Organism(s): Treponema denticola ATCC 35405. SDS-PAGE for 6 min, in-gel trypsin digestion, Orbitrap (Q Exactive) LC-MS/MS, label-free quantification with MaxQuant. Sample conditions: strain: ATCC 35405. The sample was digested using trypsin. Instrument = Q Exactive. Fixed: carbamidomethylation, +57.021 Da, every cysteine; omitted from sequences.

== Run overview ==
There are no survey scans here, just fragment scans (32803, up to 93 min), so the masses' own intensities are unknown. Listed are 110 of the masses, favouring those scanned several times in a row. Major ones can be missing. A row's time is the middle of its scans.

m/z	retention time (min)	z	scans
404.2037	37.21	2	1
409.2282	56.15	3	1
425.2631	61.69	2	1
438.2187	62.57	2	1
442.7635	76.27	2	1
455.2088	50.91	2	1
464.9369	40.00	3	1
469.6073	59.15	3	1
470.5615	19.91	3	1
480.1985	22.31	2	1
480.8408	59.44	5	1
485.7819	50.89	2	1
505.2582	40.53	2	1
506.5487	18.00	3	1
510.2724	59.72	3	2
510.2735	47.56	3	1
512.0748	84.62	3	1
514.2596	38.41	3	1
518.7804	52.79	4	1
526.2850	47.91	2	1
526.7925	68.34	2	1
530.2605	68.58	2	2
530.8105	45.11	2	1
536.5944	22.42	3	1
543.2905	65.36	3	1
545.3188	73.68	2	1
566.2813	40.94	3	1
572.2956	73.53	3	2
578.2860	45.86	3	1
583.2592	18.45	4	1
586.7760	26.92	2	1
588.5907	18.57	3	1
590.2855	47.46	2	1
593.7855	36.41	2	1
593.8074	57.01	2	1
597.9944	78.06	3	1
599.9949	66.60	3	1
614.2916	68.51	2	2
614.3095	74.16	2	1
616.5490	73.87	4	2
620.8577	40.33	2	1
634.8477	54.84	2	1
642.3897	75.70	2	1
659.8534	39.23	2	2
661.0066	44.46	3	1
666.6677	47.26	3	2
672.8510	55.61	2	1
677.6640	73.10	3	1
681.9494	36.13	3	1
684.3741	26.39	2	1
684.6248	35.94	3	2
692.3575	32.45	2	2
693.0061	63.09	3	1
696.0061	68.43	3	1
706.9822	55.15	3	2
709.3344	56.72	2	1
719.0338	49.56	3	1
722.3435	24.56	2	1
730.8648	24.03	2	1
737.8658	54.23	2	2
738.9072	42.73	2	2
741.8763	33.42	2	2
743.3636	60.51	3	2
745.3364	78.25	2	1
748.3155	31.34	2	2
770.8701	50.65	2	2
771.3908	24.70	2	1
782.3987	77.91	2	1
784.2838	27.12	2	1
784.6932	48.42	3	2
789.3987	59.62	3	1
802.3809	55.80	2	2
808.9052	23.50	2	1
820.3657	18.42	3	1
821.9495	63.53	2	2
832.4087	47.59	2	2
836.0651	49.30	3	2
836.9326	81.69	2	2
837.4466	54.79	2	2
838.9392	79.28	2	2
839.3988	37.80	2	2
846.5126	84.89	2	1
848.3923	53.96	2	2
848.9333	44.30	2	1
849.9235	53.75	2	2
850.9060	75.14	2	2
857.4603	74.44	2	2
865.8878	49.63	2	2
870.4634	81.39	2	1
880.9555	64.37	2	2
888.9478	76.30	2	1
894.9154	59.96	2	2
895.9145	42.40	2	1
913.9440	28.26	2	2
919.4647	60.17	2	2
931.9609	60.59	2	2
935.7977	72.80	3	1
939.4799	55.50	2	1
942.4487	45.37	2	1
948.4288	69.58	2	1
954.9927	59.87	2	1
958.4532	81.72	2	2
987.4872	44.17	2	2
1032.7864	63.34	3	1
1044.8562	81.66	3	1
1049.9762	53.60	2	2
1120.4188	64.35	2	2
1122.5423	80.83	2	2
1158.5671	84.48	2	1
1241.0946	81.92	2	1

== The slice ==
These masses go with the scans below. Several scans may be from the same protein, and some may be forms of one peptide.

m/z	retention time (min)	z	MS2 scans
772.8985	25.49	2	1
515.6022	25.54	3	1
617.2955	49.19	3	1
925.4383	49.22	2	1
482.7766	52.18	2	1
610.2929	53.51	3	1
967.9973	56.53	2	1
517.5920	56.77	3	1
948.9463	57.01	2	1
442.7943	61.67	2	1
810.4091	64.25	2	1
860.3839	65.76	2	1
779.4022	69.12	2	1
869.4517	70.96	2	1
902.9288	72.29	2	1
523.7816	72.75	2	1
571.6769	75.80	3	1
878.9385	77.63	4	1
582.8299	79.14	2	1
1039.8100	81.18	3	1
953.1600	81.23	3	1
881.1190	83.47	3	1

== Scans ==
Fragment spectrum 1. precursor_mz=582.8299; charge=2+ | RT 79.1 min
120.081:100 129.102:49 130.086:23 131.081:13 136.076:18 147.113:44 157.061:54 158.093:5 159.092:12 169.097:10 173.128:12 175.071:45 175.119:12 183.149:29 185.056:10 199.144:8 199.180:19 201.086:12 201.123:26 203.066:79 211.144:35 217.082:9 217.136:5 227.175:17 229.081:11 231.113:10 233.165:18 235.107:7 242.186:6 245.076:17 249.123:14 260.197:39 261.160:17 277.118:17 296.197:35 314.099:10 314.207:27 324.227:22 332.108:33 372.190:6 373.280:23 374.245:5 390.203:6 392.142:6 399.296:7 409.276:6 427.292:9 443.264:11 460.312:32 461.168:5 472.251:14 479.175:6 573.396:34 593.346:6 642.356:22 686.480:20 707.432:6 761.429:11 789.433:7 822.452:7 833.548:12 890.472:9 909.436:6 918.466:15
Peak identities: y(1) +K at 147.113 | y(2) +L at 260.197 | y(3) +L at 373.280 | y(4) +S at 460.312 | y(5) +L at 573.396 | y(6) +I at 686.480 | y(7) +F at 833.548 | b(2) +SD at 203.066 | b(3) +E at 332.108 | b(4) +F at 479.175 | y(1)-H2O at 129.102 | y(1)-NH3 at 130.086 | y(2)-H2O at 242.186 | b(2)-H2O at 185.056 | b(3)-H2O at 314.099 | b(4)-H2O at 461.168 | a(2) at 175.071 | internal-LS-CO at 173.128 | internal-IL-CO at 199.180 | internal-LS at 201.123 | internal-DE-CO at 217.082 | internal-IL at 227.175 | internal-FI-CO at 233.165 | internal-DE at 245.076 | internal-EF-CO at 249.123 | internal-FI at 261.160 | internal-EF at 277.118 | internal-ILS-H2O at 296.197 | internal-ILS at 314.207 | internal-EFI-H2O at 372.190 | internal-FIL at 374.245 | internal-EFI at 390.203 | internal-DEF at 392.142 | internal-ILSL at 427.292 | F immonium at 120.081
Likeliest peptide: SDEFILSLLK (99%)

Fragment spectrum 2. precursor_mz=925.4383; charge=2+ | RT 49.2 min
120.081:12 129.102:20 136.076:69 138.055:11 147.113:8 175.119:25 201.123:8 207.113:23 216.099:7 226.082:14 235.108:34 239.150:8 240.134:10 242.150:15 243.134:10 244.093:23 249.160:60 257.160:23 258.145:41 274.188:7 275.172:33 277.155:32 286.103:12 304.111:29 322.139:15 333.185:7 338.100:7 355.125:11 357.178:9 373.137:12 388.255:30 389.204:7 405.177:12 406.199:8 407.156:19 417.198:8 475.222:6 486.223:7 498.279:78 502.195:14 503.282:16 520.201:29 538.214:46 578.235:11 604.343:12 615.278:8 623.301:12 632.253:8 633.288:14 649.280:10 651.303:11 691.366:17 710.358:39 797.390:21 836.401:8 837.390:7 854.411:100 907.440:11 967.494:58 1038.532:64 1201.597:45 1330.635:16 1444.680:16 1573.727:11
Peak identities: y(1) +R at 175.119 | y(2) +V at 274.188 | y(4) +SH at 498.279 | y(6) +PD at 710.358 | y(7) +S at 797.390 | y(8) +G at 854.411 | y(9) +L at 967.494 | y(10) +A at 1038.532 | y(11) +Y at 1201.597 | y(12) +E at 1330.635 | y(13) +N at 1444.680 | y(14) +E at 1573.727 | b(2) +YL at 277.155 | b(3) +E at 406.199 | b(5) +NE at 649.280 | y(2)-NH3 at 257.160 | y(8)-H2O at 836.401 | y(8)-NH3 at 837.390 | b(5)-NH3 at 632.253 | a(2) at 249.160 | internal-YA-CO at 207.113 | internal-EN-CO at 216.099 | internal-EN-H2O at 226.082 | internal-YA at 235.108 | internal-LGS-H2O at 240.134 | internal-ALG at 242.150 | internal-LE at 243.134 | internal-EN at 244.093 | internal-LGS at 258.145 | internal-ENE-H2O at 355.125 | internal-LEN at 357.178 | internal-ENE at 373.137 | internal-NEY at 407.156 | Y immonium at 136.076
Likeliest peptide: YLENEYALGSPDSHVR (99%)

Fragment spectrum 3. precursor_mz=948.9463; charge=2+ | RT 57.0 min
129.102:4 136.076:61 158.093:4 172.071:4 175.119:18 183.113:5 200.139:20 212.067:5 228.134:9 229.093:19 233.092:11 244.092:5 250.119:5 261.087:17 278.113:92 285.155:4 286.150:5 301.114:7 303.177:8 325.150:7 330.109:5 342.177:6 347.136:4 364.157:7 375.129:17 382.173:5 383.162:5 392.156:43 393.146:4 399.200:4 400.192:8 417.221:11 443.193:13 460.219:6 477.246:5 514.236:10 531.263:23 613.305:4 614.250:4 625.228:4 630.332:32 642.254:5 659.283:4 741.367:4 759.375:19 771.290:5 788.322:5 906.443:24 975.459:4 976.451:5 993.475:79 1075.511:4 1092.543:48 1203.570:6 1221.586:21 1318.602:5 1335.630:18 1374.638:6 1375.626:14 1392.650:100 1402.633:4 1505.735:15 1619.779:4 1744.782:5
Peak identities: y(1) +R at 175.119 | y(2) +Q at 303.177 | y(3) +N at 417.221 | y(4) +N at 531.263 | y(5) +V at 630.332 | y(6) +E at 759.375 | y(7) +F at 906.443 | y(8) +S at 993.475 | y(9) +V at 1092.543 | y(10) +E at 1221.586 | y(11) +N at 1335.630 | y(12) +G at 1392.650 | y(13) +I at 1505.735 | y(14) +N at 1619.779 | b(2) +YN at 278.113 | b(3) +N at 392.156 | y(1)-NH3 at 158.093 | y(2)-NH3 at 286.150 | y(3)-NH3 at 400.192 | y(4)-NH3 at 514.236 | y(5)-NH3 at 613.305 | y(6)-H2O at 741.367 | y(8)-H2O at 975.459 | y(8)-NH3 at 976.451 | y(9)-NH3 at 1075.511 | y(10)-H2O at 1203.570 | y(11)-NH3 at 1318.602 | y(12)-H2O at 1374.638 | y(12)-NH3 at 1375.626 | b(2)-NH3 at 261.087 | b(3)-NH3 at 375.129 | b(6)-NH3 at 659.283 | b(7)-NH3 at 788.322 | a(2) at 250.119 | a(3) at 364.157 | internal-GN at 172.071 | internal-NI-CO at 200.139 | internal-NI at 228.134 | internal-NN at 229.093 | internal-NE at 244.092 | internal-NIG at 285.155 | internal-GNE at 301.114 | internal-NNI at 342.177 | internal-NNIG at 399.200 | Y immonium at 136.076
Likeliest peptide: YNNIGNEVSFEVNNQR (99%)

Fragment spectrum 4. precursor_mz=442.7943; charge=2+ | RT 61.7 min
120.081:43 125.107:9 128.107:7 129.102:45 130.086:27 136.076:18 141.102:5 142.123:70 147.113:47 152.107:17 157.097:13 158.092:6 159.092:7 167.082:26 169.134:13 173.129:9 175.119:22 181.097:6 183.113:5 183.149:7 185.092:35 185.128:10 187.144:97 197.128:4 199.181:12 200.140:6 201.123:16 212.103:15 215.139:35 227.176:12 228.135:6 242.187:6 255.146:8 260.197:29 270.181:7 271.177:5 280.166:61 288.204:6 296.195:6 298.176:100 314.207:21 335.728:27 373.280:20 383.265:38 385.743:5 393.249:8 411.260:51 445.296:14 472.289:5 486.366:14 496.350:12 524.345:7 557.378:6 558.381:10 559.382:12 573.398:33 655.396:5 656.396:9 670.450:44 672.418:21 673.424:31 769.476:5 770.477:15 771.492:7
Peak identities: y(1) +K at 147.113 | y(2) +L at 260.197 | y(3) +L at 373.280 | y(4) +L at 486.366 | y(5) +S at 573.398 | y(6) +P at 670.450 | y(6)++ at 335.728 | y(7) +T at 771.492 | b(2) +IT at 215.139 | y(1)-H2O at 129.102 | y(1)-NH3 at 130.086 | y(2)-H2O at 242.187 | b(2)-H2O at 197.128 | a(2) at 187.144 | internal-PSL-H2O at 280.166 | internal-SLL-H2O at 296.195 | internal-PSL at 298.176 | internal-SLL at 314.207 | internal-PSLL at 411.260 | internal-PSLLL at 524.345
Likeliest peptide: ITPSLLLK (99%)

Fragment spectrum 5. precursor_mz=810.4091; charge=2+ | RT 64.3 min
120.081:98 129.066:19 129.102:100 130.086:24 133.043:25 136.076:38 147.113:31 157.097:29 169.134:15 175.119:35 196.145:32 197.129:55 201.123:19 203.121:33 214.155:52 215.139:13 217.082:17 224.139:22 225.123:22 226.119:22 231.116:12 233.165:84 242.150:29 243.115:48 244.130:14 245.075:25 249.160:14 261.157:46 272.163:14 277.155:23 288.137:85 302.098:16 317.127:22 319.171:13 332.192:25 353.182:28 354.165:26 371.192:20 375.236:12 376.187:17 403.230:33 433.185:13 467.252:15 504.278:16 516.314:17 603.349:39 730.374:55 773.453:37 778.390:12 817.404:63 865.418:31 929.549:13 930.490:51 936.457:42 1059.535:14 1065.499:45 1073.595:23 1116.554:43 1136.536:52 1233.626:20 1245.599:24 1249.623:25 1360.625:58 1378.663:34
Peak identities: y(1) +R at 175.119 | y(3) +GS at 319.171 | y(7) at 778.390 | y(8) +S at 865.418 | y(9) +A at 936.457 | y(10) +E at 1065.499 | y(11) +A at 1136.536 | y(12) +L at 1249.623 | y(13) +E at 1378.663 | b(2) +QI at 242.150 | b(3) +E at 371.192 | b(2)-H2O at 224.139 | b(2)-NH3 at 225.123 | b(3)-H2O at 353.182 | b(3)-NH3 at 354.165 | b(4)-NH3 at 467.252 | a(2) at 214.155 | C(cam) immonium at 133.043
Likeliest peptide: QIELAEASSCVLGSR (99%)
Likely co-fragmented peptide: FIDEGELSPEEISR, 2+, precursor 810.89. Ions: b(2) at 261.157 | y(3) at 375.236 | b(3) at 376.187 | y(4) at 504.278 | y(6) at 730.374 | y(7) at 817.404 | y(8) at 930.490 | y(9) at 1059.535 | y(10) at 1116.554 | y(11) at 1245.599 | y(12) at 1360.625

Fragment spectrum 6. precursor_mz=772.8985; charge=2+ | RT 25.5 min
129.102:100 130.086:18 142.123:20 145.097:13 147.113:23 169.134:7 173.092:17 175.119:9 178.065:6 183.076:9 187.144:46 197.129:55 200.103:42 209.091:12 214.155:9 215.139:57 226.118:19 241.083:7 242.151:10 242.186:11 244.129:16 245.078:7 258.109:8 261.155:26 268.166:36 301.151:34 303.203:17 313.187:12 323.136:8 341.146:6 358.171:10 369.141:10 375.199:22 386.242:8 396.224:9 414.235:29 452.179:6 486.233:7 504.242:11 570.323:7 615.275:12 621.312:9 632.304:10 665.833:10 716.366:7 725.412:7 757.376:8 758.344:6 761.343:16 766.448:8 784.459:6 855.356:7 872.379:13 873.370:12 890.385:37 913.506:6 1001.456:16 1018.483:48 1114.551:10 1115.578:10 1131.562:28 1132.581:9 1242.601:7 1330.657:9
Peak identities: y(1) +K at 147.113 | y(2) +N at 261.155 | y(3) +N at 375.199 | y(4) +E at 504.242 | y(5) +Q at 632.304 | y(6) +E at 761.343 | y(7) +E at 890.385 | y(8) +K at 1018.483 | y(9) +L at 1131.562 | y(11) +AQ at 1330.657 | y(11)++ at 665.833 | y(12)++ +T at 716.366 | b(2) +IT at 215.139 | b(4) +AQ at 414.235 | b(7) +LKE at 784.459 | b(8) +E at 913.506 | y(1)-H2O at 129.102 | y(1)-NH3 at 130.086 | y(2)-NH3 at 244.129 | y(3)-NH3 at 358.171 | y(4)-H2O at 486.233 | y(5)-NH3 at 615.275 | y(7)-H2O at 872.379 | y(8)-NH3 at 1001.456 | y(9)-NH3 at 1114.551 | y(10)-NH3 at 1242.601 | y(10)-H2O++ at 621.312 | b(2)-H2O at 197.129 | b(3)-H2O at 268.166 | b(4)-H2O at 396.224 | b(7)-H2O at 766.448 | a(2) at 187.144 | a(4) at 386.242 | internal-TA-CO at 145.097 | internal-TA at 173.092 | internal-AQ at 200.103 | internal-QL-CO at 214.155 | internal-QL at 242.151 | internal-LK at 242.186 | internal-EQ at 258.109 | internal-TAQ at 301.151 | internal-AQL at 313.187
Likeliest peptide: ITAQLKEEQENNK (99%)

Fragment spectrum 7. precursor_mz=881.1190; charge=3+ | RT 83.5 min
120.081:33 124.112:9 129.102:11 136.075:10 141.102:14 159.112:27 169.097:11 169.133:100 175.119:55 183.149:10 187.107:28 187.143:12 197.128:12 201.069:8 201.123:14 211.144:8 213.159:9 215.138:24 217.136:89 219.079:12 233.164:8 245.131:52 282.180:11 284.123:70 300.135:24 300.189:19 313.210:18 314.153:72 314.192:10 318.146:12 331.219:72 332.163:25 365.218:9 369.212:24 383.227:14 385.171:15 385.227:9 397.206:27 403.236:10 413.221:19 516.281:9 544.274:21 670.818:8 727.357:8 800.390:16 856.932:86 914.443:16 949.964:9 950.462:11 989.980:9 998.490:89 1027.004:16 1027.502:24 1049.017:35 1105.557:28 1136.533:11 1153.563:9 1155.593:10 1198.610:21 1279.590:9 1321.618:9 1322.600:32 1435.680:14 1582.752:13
Peak identities: y(1) +R at 175.119 | y(2) +R at 331.219 | y(9) at 1153.563 | y(13)++ at 800.390 | y(14)++ +I at 856.932 | y(15)++ +D at 914.443 | y(16)++ +A at 949.964 | y(17)++ +P at 998.490 | y(18)++ +T at 1049.017 | y(19)++ +L at 1105.557 | y(21)++ +SV at 1198.610 | b(2) +LM at 245.131 | b(3) +S at 332.163 | y(2)-H2O at 313.210 | y(2)-NH3 at 314.192 | y(9)-NH3 at 1136.533 | y(11)-H2O at 1321.618 | y(11)-NH3 at 1322.600 | y(12)-NH3 at 1435.680 | y(13)-NH3 at 1582.752 | y(17)-NH3++ at 989.980 | b(3)-H2O at 314.153 | b(4)-H2O at 413.221 | a(2) at 217.136 | internal-PA-CO at 141.102 | internal-SV-CO at 159.112 | internal-PA at 169.097 | internal-SV at 187.107 | internal-LT-CO at 187.143 | internal-LT-H2O at 197.128 | internal-MS-H2O at 201.069 | internal-VL at 213.159 | internal-LT at 215.138 | internal-MS at 219.079 | internal-SVL-H2O at 282.180 | internal-PAD at 284.123 | internal-MSV-H2O at 300.135 | internal-SVL at 300.189 | internal-MSV at 318.146 | internal-LTPA at 383.227 | internal-TPAD at 385.171 | internal-PADI at 397.206 | internal-PADIF at 544.274 | F immonium at 120.081 | y(16)++ 13C at 950.462
Likeliest peptide: LMSVLTPADIFIGEMAFLMNDRR with an M+1 precursor (99%)

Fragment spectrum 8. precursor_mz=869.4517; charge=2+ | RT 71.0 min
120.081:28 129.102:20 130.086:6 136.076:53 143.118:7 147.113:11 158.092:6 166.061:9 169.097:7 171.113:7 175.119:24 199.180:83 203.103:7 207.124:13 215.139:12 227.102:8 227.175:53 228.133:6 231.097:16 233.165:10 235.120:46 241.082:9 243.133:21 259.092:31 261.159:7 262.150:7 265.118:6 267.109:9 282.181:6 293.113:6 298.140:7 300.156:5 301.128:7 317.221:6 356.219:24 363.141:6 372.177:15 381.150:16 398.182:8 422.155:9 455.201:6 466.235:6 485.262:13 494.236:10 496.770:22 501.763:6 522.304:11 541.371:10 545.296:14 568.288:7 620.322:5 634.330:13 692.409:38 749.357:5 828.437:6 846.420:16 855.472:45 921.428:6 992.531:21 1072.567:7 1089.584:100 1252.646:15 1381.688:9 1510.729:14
Peak identities: y(1) +R at 175.119 | y(2) +S at 262.150 | y(4) +FL at 522.304 | y(6) +GI at 692.409 | y(7) +Y at 855.472 | y(8) +H at 992.531 | y(8)++ at 496.770 | y(9) +P at 1089.584 | y(9)++ at 545.296 | y(10) +Y at 1252.646 | y(11) +E at 1381.688 | y(12) +E at 1510.729 | b(2) +LI at 227.175 | b(3) +E at 356.219 | b(4) +E at 485.262 | y(1)-NH3 at 158.092 | a(2) at 199.180 | internal-GI-CO at 143.118 | internal-GI at 171.113 | internal-PH-CO at 207.124 | internal-IE-CO at 215.139 | internal-EE-CO at 231.097 | internal-IF-CO at 233.165 | internal-PH at 235.120 | internal-EE-H2O at 241.082 | internal-IE at 243.133 | internal-EE at 259.092 | internal-IF at 261.159 | internal-EY-CO at 265.118 | internal-EY at 293.113 | internal-HY at 301.128 | internal-IEE at 372.177 | internal-YPH at 398.182 | internal-EEY at 422.155 | internal-PHYG at 455.201 | internal-PHYGI at 568.288 | F immonium at 120.081 | Y immonium at 136.076
Likeliest peptide: LIEEYPHYGIFLSR with an M+1 precursor (99%)

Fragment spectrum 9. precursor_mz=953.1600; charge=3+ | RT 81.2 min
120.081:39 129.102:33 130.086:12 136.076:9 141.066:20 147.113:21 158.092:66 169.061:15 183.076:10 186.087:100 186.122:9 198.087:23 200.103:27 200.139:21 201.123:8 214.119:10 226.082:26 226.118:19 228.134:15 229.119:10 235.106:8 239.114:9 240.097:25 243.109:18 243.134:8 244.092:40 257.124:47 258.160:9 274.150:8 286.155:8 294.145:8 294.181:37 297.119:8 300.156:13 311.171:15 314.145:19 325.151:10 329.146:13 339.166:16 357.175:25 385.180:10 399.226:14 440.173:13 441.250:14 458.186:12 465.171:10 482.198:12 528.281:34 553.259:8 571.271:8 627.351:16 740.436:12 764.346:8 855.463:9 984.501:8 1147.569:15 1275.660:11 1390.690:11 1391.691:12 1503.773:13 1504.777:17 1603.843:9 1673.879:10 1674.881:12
Peak identities: y(1) +K at 147.113 | y(2) +F at 294.181 | y(3) +F at 441.250 | y(4) +S at 528.281 | y(5) +V at 627.351 | y(6) +I at 740.436 | y(7) +D at 855.463 | y(8) +E at 984.501 | y(9) +Y at 1147.569 | y(10) +K at 1275.660 | y(11) +D at 1390.690 | y(12) +L at 1503.773 | y(14) +AV at 1673.879 | b(2) +NA at 186.087 | b(3) +A at 257.124 | b(4) +Q at 385.180 | y(1)-H2O at 129.102 | y(1)-NH3 at 130.086 | b(2)-NH3 at 169.061 | b(3)-H2O at 239.114 | b(3)-NH3 at 240.097 | b(5)-NH3 at 482.198 | a(2) at 158.092 | internal-NV-CO at 186.122 | internal-AQ at 200.103 | internal-NI-CO at 200.139 | internal-DI-CO at 201.123 | internal-NV at 214.119 | internal-EN-H2O at 226.082 | internal-NI at 228.134 | internal-DI at 229.119 | internal-SF at 235.106 | internal-QN at 243.109 | internal-IE at 243.134 | internal-EN at 244.092 | internal-DIA at 300.156 | internal-AQN at 314.145 | internal-NVD at 329.146 | internal-NIE-H2O at 339.166 | internal-NIE at 357.175 | internal-VDIA at 399.226 | internal-ENVD at 458.186 | F immonium at 120.081 | Y immonium at 136.076 | y(11) 13C at 1391.691 | y(12) 13C at 1504.777 | y(14) 13C at 1674.881
Likeliest peptide: NAAQNIENVDIAVLDKYEDIVSFFK with an M+2 precursor (95%)

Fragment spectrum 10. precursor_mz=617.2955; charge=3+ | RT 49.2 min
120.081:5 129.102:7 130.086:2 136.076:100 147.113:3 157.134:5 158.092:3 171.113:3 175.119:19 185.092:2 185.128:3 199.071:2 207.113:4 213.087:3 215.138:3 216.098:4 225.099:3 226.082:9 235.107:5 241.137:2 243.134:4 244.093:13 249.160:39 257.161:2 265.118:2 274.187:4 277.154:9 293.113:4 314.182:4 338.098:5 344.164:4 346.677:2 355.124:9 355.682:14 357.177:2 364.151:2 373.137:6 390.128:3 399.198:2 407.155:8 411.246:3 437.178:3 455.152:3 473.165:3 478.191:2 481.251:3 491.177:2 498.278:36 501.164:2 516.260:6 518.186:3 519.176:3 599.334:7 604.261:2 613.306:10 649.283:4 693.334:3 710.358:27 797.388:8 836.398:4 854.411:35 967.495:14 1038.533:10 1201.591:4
Same neutral mass as scan 2, in a different charge state and at about the same time. The peaks in common include that scan's y(2), y(4), y(6), y(7), y(8), y(9), y(10) and y(11).
Peak identities: y(1) +R at 175.119 | y(2) +V at 274.187 | y(3) +H at 411.246 | y(4) +S at 498.278 | y(5) +D at 613.306 | y(6) +P at 710.358 | y(6)++ at 355.682 | y(7) +S at 797.388 | y(7)++ at 399.198 | y(8) +G at 854.411 | y(9) +L at 967.495 | y(10) +A at 1038.533 | y(11) +Y at 1201.591 | b(2) +YL at 277.154 | b(5) +ENE at 649.283 | y(1)-NH3 at 158.092 | y(2)-NH3 at 257.161 | y(4)-NH3 at 481.251 | y(6)-NH3 at 693.334 | y(6)-H2O++ at 346.677 | y(8)-H2O at 836.398 | a(2) at 249.160 | internal-AL-CO at 157.134 | internal-LG at 171.113 | internal-SP at 185.092 | internal-AL at 185.128 | internal-YA-CO at 207.113 | internal-PD at 213.087 | internal-LE-CO at 215.138 | internal-EN-CO at 216.098 | internal-SH at 225.099 | internal-EN-H2O at 226.082 | internal-YA at 235.107 | internal-LE at 243.134 | internal-EN at 244.093 | internal-EY-CO at 265.118 | internal-EY at 293.113 | internal-ENE-H2O at 355.124 | internal-LEN at 357.177 | internal-EYA at 364.151 | internal-ENE at 373.137 | internal-NEY at 407.155 | internal-PDSH at 437.178 | internal-NEYA at 478.191 | Y immonium at 136.076
Likeliest peptide: YLENEYALGSPDSHVR (99%)

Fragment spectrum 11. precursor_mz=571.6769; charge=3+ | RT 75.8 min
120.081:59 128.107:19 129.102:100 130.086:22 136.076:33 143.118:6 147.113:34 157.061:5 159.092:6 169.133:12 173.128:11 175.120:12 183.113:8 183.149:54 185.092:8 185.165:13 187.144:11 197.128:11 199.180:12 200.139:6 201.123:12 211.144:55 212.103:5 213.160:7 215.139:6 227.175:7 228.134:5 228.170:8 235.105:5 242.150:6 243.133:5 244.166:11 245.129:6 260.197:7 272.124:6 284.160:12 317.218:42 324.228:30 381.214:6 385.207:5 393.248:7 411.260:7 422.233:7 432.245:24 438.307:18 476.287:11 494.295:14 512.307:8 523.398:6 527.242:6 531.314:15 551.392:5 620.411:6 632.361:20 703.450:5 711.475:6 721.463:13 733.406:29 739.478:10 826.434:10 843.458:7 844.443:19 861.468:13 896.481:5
Peak identities: y(1) +K at 147.113 | y(2) +L at 260.197 | y(3) +G at 317.218 | y(4) +D at 432.245 | y(5) +V at 531.314 | y(6) +T at 632.361 | y(7) +T at 733.406 | y(8) +Q at 861.468 | b(2) +KV at 228.170 | b(4) +PI at 438.307 | b(5) +I at 551.392 | b(7) +ST at 739.478 | y(1)-H2O at 129.102 | y(1)-NH3 at 130.086 | y(8)-H2O at 843.458 | y(8)-NH3 at 844.443 | y(8)-H2O++ at 422.233 | b(2)-NH3 at 211.144 | b(6)-H2O at 620.411 | b(7)-H2O at 721.463 | a(5) at 523.398 | a(7) at 711.475 | internal-VDG at 272.124 | internal-PII at 324.228 | internal-VDGL at 385.207 | internal-PIIS at 411.260 | internal-PIIST at 512.307
Likeliest peptide: KVPIISTIQTTVDGLK (99%)

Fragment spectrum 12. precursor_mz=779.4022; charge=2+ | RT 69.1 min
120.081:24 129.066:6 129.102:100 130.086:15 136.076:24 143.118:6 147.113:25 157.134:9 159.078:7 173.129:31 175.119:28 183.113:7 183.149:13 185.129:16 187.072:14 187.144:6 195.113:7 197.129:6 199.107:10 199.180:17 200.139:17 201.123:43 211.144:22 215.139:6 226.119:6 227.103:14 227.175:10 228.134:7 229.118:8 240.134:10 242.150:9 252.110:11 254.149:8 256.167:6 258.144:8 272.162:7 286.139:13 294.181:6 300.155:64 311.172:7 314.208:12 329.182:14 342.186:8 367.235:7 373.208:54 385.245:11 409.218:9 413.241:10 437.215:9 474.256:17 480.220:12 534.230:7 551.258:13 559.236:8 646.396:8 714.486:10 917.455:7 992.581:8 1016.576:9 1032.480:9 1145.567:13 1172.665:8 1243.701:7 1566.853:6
Peak identities: y(1) +K at 147.113 | y(3) +PE at 373.208 | y(4) +T at 474.256 | y(8) at 917.455 | y(9) +D at 1032.480 | y(10) +I at 1145.567 | b(2) +AD at 187.072 | b(3) +L at 300.155 | b(4) +I at 413.241 | y(1)-H2O at 129.102 | y(1)-NH3 at 130.086 | y(2)-H2O at 258.144 | a(2) at 159.078 | a(3) at 272.162 | a(4) at 385.245 | internal-NLT-H2O at 311.172 | internal-NLT at 329.182
Likeliest peptide: ADLIIDTDNLTPEK (99%)

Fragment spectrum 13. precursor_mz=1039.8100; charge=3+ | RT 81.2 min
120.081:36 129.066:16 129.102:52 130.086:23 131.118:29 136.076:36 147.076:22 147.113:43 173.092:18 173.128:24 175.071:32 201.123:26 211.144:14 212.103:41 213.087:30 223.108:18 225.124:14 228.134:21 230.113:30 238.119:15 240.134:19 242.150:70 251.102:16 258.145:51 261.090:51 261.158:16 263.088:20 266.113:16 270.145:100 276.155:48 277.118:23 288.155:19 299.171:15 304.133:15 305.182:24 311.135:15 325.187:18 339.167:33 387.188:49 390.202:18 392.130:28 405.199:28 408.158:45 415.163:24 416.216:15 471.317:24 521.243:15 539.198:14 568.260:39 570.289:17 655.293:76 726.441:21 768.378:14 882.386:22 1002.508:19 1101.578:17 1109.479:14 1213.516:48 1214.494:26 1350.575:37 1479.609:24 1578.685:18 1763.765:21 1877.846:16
Peak identities: y(1) +K at 147.113 | y(2) +E at 276.155 | y(3) +E at 405.199 | y(4) +Y at 568.260 | y(5) +S at 655.293 | y(6) +I at 768.378 | y(10) at 1213.516 | y(11) +H at 1350.575 | y(12) +E at 1479.609 | y(13) +V at 1578.685 | y(15) +NA at 1763.765 | y(15)++ at 882.386 | b(2) +SS at 175.071 | b(3) +L at 288.155 | b(4) +Q at 416.216 | y(1)-H2O at 129.102 | y(1)-NH3 at 130.086 | y(2)-H2O at 258.145 | y(3)-H2O at 387.188 | b(3)-H2O at 270.145 | b(6)-H2O at 570.289 | a(2) at 147.076 | internal-TA at 173.092 | internal-SL-CO at 173.128 | internal-SL at 201.123 | internal-QT-H2O at 212.103 | internal-SY-CO at 223.108 | internal-LN at 228.134 | internal-QT at 230.113 | internal-LQ at 242.150 | internal-SY at 251.102 | internal-ME at 261.090 | internal-FL at 261.158 | internal-MM at 263.088 | internal-EF at 277.118 | internal-LNA at 299.171 | internal-TAM at 304.133 | internal-EFL at 390.202 | internal-MME at 392.130 | internal-MEF at 408.158 | internal-MEFL at 521.243 | internal-MMEF at 539.198 | F immonium at 120.081 | Y immonium at 136.076
Likeliest peptide: SSLQTAMMEFLLNAVEHGNCNISYEEK with an M+2 precursor (98%)

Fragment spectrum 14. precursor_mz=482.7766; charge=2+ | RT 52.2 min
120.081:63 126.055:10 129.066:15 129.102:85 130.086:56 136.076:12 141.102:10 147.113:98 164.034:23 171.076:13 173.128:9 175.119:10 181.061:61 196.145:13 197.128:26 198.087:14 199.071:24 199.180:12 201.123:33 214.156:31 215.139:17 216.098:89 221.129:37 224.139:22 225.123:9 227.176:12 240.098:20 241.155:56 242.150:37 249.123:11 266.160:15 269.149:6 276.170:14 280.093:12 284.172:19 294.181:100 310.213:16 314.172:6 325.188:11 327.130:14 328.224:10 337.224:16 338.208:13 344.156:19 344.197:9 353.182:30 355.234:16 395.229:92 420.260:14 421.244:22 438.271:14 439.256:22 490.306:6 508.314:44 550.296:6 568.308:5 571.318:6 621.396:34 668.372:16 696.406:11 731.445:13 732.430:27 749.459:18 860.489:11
Peak identities: y(1) +K at 147.113 | y(2) +F at 294.181 | y(3) +T at 395.229 | y(4) +L at 508.314 | y(5) +L at 621.396 | y(6) +Q at 749.459 | y(7)++ +Q at 439.256 | b(2) +SQ at 216.098 | b(3) +Q at 344.156 | y(1)-H2O at 129.102 | y(1)-NH3 at 130.086 | y(2)-H2O at 276.170 | y(4)-H2O at 490.306 | y(6)-H2O at 731.445 | y(6)-NH3 at 732.430 | y(7)-NH3 at 860.489 | b(2)-H2O at 198.087 | b(2)-NH3 at 199.071 | b(3)-NH3 at 327.130 | internal-LT-H2O at 197.128 | internal-LL-CO at 199.180 | internal-QL-CO at 214.156 | internal-LT at 215.139 | internal-TF-CO at 221.129 | internal-LL at 227.176 | internal-QL at 242.150 | internal-TF at 249.123 | internal-LLT-H2O at 310.213 | internal-LLT at 328.224 | internal-QLL at 355.234 | F immonium at 120.081
Likeliest peptide: SQQLLTFK (99%)

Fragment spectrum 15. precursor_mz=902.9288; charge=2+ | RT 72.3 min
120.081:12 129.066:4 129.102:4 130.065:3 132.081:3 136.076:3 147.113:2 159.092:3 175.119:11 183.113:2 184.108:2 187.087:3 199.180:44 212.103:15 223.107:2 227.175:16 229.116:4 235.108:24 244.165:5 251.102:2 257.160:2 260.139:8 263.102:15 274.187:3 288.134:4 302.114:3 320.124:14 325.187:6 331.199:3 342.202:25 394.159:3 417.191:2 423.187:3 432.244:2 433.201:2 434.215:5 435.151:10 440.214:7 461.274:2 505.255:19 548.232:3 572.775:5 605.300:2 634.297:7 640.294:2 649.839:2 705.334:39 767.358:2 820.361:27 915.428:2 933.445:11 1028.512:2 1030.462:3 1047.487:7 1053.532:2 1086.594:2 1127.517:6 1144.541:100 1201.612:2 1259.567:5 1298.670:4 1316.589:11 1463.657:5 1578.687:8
Peak identities: y(1) +R at 175.119 | y(2) +V at 274.187 | y(3) +C at 434.215 | y(4) +A at 505.255 | y(5) +E at 634.297 | y(6) +A at 705.334 | y(7) +D at 820.361 | y(8) +I at 933.445 | y(9) +N at 1047.487 | y(10) +P at 1144.541 | y(10)++ at 572.775 | y(11) +D at 1259.567 | y(12) +G at 1316.589 | y(13) +F at 1463.657 | y(14) +D at 1578.687 | b(2) +II at 227.175 | b(3) +D at 342.202 | y(2)-NH3 at 257.160 | y(3)-NH3 at 417.191 | y(8)-H2O at 915.428 | y(9)-NH3 at 1030.462 | y(10)-NH3 at 1127.517 | a(2) at 199.180 | internal-PN-CO at 184.108 | internal-PN at 212.103 | internal-ID at 229.116 | internal-DF-CO at 235.108 | internal-DF at 263.102 | internal-DFG at 320.124 | internal-PNI at 325.187 | internal-DFGD at 435.151 | internal-DPNI at 440.214 | internal-PNIDAE at 640.294 | F immonium at 120.081
Likeliest peptide: IIDFGDPNIDAEACVR (99%)

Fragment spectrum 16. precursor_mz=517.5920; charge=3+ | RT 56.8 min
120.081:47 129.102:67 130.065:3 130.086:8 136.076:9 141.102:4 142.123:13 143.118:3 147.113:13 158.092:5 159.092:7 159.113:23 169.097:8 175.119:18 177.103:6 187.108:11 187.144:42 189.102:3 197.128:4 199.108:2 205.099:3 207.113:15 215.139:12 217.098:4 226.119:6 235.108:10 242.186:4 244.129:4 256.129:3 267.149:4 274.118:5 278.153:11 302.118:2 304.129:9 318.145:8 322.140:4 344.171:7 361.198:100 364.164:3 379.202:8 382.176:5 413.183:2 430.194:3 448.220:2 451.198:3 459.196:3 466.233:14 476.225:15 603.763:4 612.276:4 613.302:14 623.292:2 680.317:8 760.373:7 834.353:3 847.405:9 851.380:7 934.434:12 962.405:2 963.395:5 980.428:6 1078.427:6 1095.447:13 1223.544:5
Peak identities: y(1) +R at 175.119 | y(2) +W at 361.198 | y(3) +D at 476.225 | y(4) +F at 623.292 | y(5) +G at 680.317 | y(7) +GN at 851.380 | y(8) +E at 980.428 | y(9) +D at 1095.447 | y(10) +K at 1223.544 | y(10)++ at 612.276 | b(2) +IT at 215.139 | y(1)-NH3 at 158.092 | y(2)-NH3 at 344.171 | y(3)-NH3 at 459.196 | y(7)-NH3 at 834.353 | y(8)-H2O at 962.405 | y(8)-NH3 at 963.395 | y(9)-NH3 at 1078.427 | y(10)-NH3++ at 603.763 | b(2)-H2O at 197.128 | a(2) at 187.144 | internal-GF-CO at 177.103 | internal-GF at 205.099 | internal-IK at 242.186 | internal-KD at 244.129 | internal-KDEG at 430.194 | F immonium at 120.081 | W immonium at 159.092
Likeliest peptide: ITIKDEGNGFDWR (99%)

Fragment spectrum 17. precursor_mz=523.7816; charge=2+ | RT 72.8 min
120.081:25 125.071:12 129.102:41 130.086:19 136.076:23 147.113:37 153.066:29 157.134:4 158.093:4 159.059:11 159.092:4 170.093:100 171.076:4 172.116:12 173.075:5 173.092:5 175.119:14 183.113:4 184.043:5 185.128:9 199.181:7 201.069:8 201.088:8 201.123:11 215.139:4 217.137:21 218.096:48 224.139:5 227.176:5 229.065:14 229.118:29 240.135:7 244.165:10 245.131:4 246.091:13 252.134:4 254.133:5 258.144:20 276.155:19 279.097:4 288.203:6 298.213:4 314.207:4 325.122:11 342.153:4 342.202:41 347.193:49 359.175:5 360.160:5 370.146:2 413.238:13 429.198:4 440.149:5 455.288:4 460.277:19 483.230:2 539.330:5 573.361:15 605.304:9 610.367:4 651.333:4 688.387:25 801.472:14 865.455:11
Peak identities: y(1) +K at 147.113 | y(2) +E at 276.155 | y(3) +A at 347.193 | y(4) +I at 460.277 | y(5) +L at 573.361 | y(6) +D at 688.387 | y(7) +L at 801.472 | b(2) +NM at 246.091 | b(3) +L at 359.175 | y(1)-H2O at 129.102 | y(1)-NH3 at 130.086 | y(2)-H2O at 258.144 | b(2)-NH3 at 229.065 | a(2) at 218.096 | internal-LIA at 298.213 | internal-LDL at 342.202 | internal-MLD at 360.160 | internal-DLIA at 413.238 | internal-LDLI at 455.288
Likeliest peptide: NMLDLIAEK (99%)

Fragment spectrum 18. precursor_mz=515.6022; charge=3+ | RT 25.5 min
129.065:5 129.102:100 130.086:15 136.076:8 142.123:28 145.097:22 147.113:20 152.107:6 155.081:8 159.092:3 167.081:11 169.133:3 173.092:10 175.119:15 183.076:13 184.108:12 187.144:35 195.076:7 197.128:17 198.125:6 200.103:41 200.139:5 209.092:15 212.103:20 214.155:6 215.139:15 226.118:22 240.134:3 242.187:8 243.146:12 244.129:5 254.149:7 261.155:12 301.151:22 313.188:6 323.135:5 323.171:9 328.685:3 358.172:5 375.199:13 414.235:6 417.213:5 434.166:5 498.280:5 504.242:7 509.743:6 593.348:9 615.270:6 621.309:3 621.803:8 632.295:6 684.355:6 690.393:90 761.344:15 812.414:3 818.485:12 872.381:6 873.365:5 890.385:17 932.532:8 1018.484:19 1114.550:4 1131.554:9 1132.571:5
Same neutral mass as scan 6, in a different charge state and at about the same time. The peaks in common include that scan's y(2), y(3), y(4), y(5), y(6), y(7), y(8) and y(9).
Peak identities: y(1) +K at 147.113 | y(2) +N at 261.155 | y(3) +N at 375.199 | y(4) +E at 504.242 | y(5) +Q at 632.295 | y(6) +E at 761.344 | y(7) +E at 890.385 | y(8) +K at 1018.484 | y(8)++ at 509.743 | y(9) +L at 1131.554 | b(2) +IT at 215.139 | b(4) +AQ at 414.235 | y(1)-H2O at 129.102 | y(1)-NH3 at 130.086 | y(2)-H2O at 243.146 | y(2)-NH3 at 244.129 | y(3)-NH3 at 358.172 | y(5)-NH3 at 615.270 | y(7)-H2O at 872.381 | y(7)-NH3 at 873.365 | y(9)-NH3 at 1114.550 | y(10)-H2O++ at 621.309 | y(10)-NH3++ at 621.803 | b(2)-H2O at 197.128 | a(2) at 187.144 | internal-TAQ at 301.151 | internal-AQL at 313.188
Likeliest peptide: ITAQLKEEQENNK (99%)

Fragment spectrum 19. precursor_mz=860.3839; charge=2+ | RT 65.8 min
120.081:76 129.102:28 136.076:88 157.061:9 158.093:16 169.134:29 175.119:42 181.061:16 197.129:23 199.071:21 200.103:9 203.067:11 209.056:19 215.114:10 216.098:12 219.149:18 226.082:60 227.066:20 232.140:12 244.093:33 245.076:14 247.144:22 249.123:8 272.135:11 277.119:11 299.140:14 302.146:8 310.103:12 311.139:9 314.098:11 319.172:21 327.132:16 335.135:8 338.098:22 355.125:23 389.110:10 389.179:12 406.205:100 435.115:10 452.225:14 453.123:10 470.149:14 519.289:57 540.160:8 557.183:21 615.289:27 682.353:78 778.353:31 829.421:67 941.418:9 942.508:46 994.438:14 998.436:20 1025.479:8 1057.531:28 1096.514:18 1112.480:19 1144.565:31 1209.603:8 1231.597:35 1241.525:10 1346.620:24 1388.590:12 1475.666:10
Peak identities: y(1) +R at 175.119 | y(2) +G at 232.140 | y(3) +S at 319.172 | y(4) +S at 406.205 | y(5) +I at 519.289 | y(6) +Y at 682.353 | y(7) +F at 829.421 | y(8) +L at 942.508 | y(9) +D at 1057.531 | y(10) +S at 1144.565 | y(11) +S at 1231.597 | y(12) +D at 1346.620 | y(13) +E at 1475.666 | b(2) +EN at 244.093 | y(1)-NH3 at 158.093 | y(2)-NH3 at 215.114 | y(3)-NH3 at 302.146 | y(4)-NH3 at 389.179 | b(2)-H2O at 226.082 | b(2)-NH3 at 227.066 | b(3)-H2O at 355.125 | b(4)-H2O at 470.149 | b(5)-H2O at 557.183 | a(2) at 216.098 | internal-DS at 203.067 | internal-ED at 245.076 | internal-FY at 311.139 | F immonium at 120.081 | Y immonium at 136.076
Likeliest peptide: ENEDSSDLFYISSGR with an M+1 precursor (99%)

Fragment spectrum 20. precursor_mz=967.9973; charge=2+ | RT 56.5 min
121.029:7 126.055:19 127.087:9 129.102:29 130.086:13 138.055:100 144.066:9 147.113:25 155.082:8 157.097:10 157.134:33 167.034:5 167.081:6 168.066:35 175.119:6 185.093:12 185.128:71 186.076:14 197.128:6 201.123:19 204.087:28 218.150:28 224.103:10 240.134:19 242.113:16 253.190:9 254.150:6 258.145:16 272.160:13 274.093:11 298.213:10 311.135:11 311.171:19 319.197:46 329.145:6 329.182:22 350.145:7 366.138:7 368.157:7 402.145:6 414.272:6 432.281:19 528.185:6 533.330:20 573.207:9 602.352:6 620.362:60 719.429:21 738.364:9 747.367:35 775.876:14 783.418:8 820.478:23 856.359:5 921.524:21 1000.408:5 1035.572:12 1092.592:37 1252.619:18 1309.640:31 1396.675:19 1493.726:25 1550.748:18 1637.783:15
Peak identities: y(1) +K at 147.113 | y(2) +A at 218.150 | y(3) +T at 319.197 | y(4) +L at 432.281 | y(5) +T at 533.330 | y(6) +S at 620.362 | y(7) +V at 719.429 | y(8) +T at 820.478 | y(9) +T at 921.524 | y(10) +N at 1035.572 | y(11) +G at 1092.592 | y(12) +C at 1252.619 | y(13) +G at 1309.640 | y(14) +S at 1396.675 | y(15) +P at 1493.726 | y(15)++ at 747.367 | y(16) +G at 1550.748 | y(16)++ at 775.876 | y(17) +S at 1637.783 | b(2) +IA at 185.128 | b(3) +I at 298.213 | y(1)-H2O at 129.102 | y(1)-NH3 at 130.086 | y(2)-NH3 at 201.123 | y(4)-H2O at 414.272 | y(6)-H2O at 602.352 | y(15)-H2O++ at 738.364 | a(2) at 157.134 | internal-GP-CO at 127.087 | internal-GP at 155.082 | internal-PS-CO at 157.097 | internal-PS-H2O at 167.081 | internal-PS at 185.093 | internal-SGP-H2O at 224.103 | internal-ISG-H2O at 240.134 | internal-SGP at 242.113 | internal-AIS-H2O at 254.150 | internal-ISG at 258.145 | internal-AIS at 272.160 | internal-SGPS at 329.145 | internal-AISG at 329.182 | internal-PSGC at 402.145 | internal-PSGCGN at 573.207
Likeliest peptide: IAISGPSGCGNTTVSTLTAK (99%)

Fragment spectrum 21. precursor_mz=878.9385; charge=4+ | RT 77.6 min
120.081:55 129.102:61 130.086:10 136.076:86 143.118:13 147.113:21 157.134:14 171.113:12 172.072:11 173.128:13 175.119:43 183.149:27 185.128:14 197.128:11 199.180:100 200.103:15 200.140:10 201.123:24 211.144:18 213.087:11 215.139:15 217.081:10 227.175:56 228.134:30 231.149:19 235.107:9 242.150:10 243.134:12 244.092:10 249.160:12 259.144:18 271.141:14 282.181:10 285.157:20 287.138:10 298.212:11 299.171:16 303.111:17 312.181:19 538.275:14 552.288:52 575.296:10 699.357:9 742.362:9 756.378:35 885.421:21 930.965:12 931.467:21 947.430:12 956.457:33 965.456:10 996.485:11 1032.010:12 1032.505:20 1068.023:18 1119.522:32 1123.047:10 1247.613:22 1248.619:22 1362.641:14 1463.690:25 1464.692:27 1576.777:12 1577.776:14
Peak identities: no ion series assigned
Likeliest peptide: not identified

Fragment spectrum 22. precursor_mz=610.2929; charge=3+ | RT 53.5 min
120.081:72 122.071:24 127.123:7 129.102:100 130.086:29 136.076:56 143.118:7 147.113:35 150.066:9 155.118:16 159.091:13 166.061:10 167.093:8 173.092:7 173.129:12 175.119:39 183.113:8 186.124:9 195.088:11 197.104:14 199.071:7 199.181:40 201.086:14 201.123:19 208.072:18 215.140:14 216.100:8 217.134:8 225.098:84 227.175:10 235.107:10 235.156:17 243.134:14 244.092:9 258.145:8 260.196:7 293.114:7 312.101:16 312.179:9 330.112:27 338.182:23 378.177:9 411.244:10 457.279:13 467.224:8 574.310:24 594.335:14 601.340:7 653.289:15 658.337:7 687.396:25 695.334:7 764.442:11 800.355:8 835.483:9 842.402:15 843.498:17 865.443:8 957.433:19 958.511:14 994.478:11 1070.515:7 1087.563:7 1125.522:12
Peak identities: y(1) +K at 147.113 | y(2) +I at 260.196 | y(6) at 658.337 | b(2) +SH at 225.098 | b(3) +L at 338.182 | b(4) +E at 467.224 | b(6) +AD at 653.289 | b(7) +F at 800.355 | y(1)-H2O at 129.102 | y(1)-NH3 at 130.086 | y(5)-CH4SO at 457.279 | y(6)-CH4SO at 594.335 | y(8)-CH4SO at 764.442 | y(9)-CH4SO at 835.483 | a(2) at 197.104 | F immonium at 120.081
Likeliest peptide: SHLEADFEAGLHGM(ox)GIK with an M+1 precursor (95%)

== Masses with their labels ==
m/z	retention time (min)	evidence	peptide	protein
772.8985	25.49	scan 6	ITAQLKEEQENNK	Cyclic nucleotide-binding protein (Q73RI6)
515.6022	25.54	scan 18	ITAQLKEEQENNK	Cyclic nucleotide-binding protein (Q73RI6)
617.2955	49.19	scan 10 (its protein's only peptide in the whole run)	YLENEYALGSPDSHVR	Lipoprotein, putative (Q73MD2) (rests on one peptide)
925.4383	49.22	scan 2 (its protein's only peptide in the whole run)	YLENEYALGSPDSHVR	Lipoprotein, putative (Q73MD2) (rests on one peptide)
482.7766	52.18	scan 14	SQQLLTFK	Cyclic nucleotide-binding protein (Q73RI6)
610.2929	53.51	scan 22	SHLEADFEAGLHGM(ox)GIK with an M+1 precursor	Cyclic nucleotide-binding protein (Q73RI6)
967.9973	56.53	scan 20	IAISGPSGCGNTTVSTLTAK	cmk
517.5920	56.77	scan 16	ITIKDEGNGFDWR	Cyclic nucleotide-binding protein (Q73RI6)
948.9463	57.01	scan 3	YNNIGNEVSFEVNNQR	Cyclic nucleotide-binding protein (Q73RI6)
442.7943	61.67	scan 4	ITPSLLLK	ABC transporter, ATP-binding protein (Q73P47)
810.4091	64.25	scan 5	QIELAEASSCVLGSR	cmk
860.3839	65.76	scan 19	ENEDSSDLFYISSGR with an M+1 precursor	Cyclic nucleotide-binding protein (Q73RI6)
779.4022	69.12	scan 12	ADLIIDTDNLTPEK	cmk
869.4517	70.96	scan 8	LIEEYPHYGIFLSR with an M+1 precursor	Cyclic nucleotide-binding protein (Q73RI6)
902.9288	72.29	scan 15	IIDFGDPNIDAEACVR	Cyclic nucleotide-binding protein (Q73RI6)
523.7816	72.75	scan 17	NMLDLIAEK	Cyclic nucleotide-binding protein (Q73RI6)
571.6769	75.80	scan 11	KVPIISTIQTTVDGLK	Cyclic nucleotide-binding protein (Q73RI6)
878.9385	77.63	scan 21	not assigned	-
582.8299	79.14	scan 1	SDEFILSLLK	ABC transporter, ATP-binding protein (Q73P47)
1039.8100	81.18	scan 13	SSLQTAMMEFLLNAVEHGNCNISYEEK with an M+2 precursor	Cyclic nucleotide-binding protein (Q73RI6)
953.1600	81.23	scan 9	NAAQNIENVDIAVLDKYEDIVSFFK with an M+2 precursor	Cyclic nucleotide-binding protein (Q73RI6)
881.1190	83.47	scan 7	LMSVLTPADIFIGEMAFLMNDRR with an M+1 precursor	Cyclic nucleotide-binding protein (Q73RI6)

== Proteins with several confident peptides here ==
- Scans 1 and 4: 2 peptides of ABC transporter, ATP-binding protein (TDE_0952, Q73P47). These scans cover residues 365-372 and 412-421 of its 514 residues.
- Scans 3, 6, 7, 8, 9, 11, 13, 14, 15, 16, 17, 18, 19 and 22: 13 peptides of Cyclic nucleotide-binding protein (TDE_0102, Q73RI6). These scans cover residues 3-43, 51-66, 176-202, 211-219, 243-272, 283-298, 310-317, 325-339, 348-370, 393-406 and 418-430 of its 430 residues.
- Scans 5, 12 and 20: 3 peptides of Cytidylate kinase (cmk, Q73NR5). These scans cover residues 16-35, 78-92 and 158-171 of its 187 residues.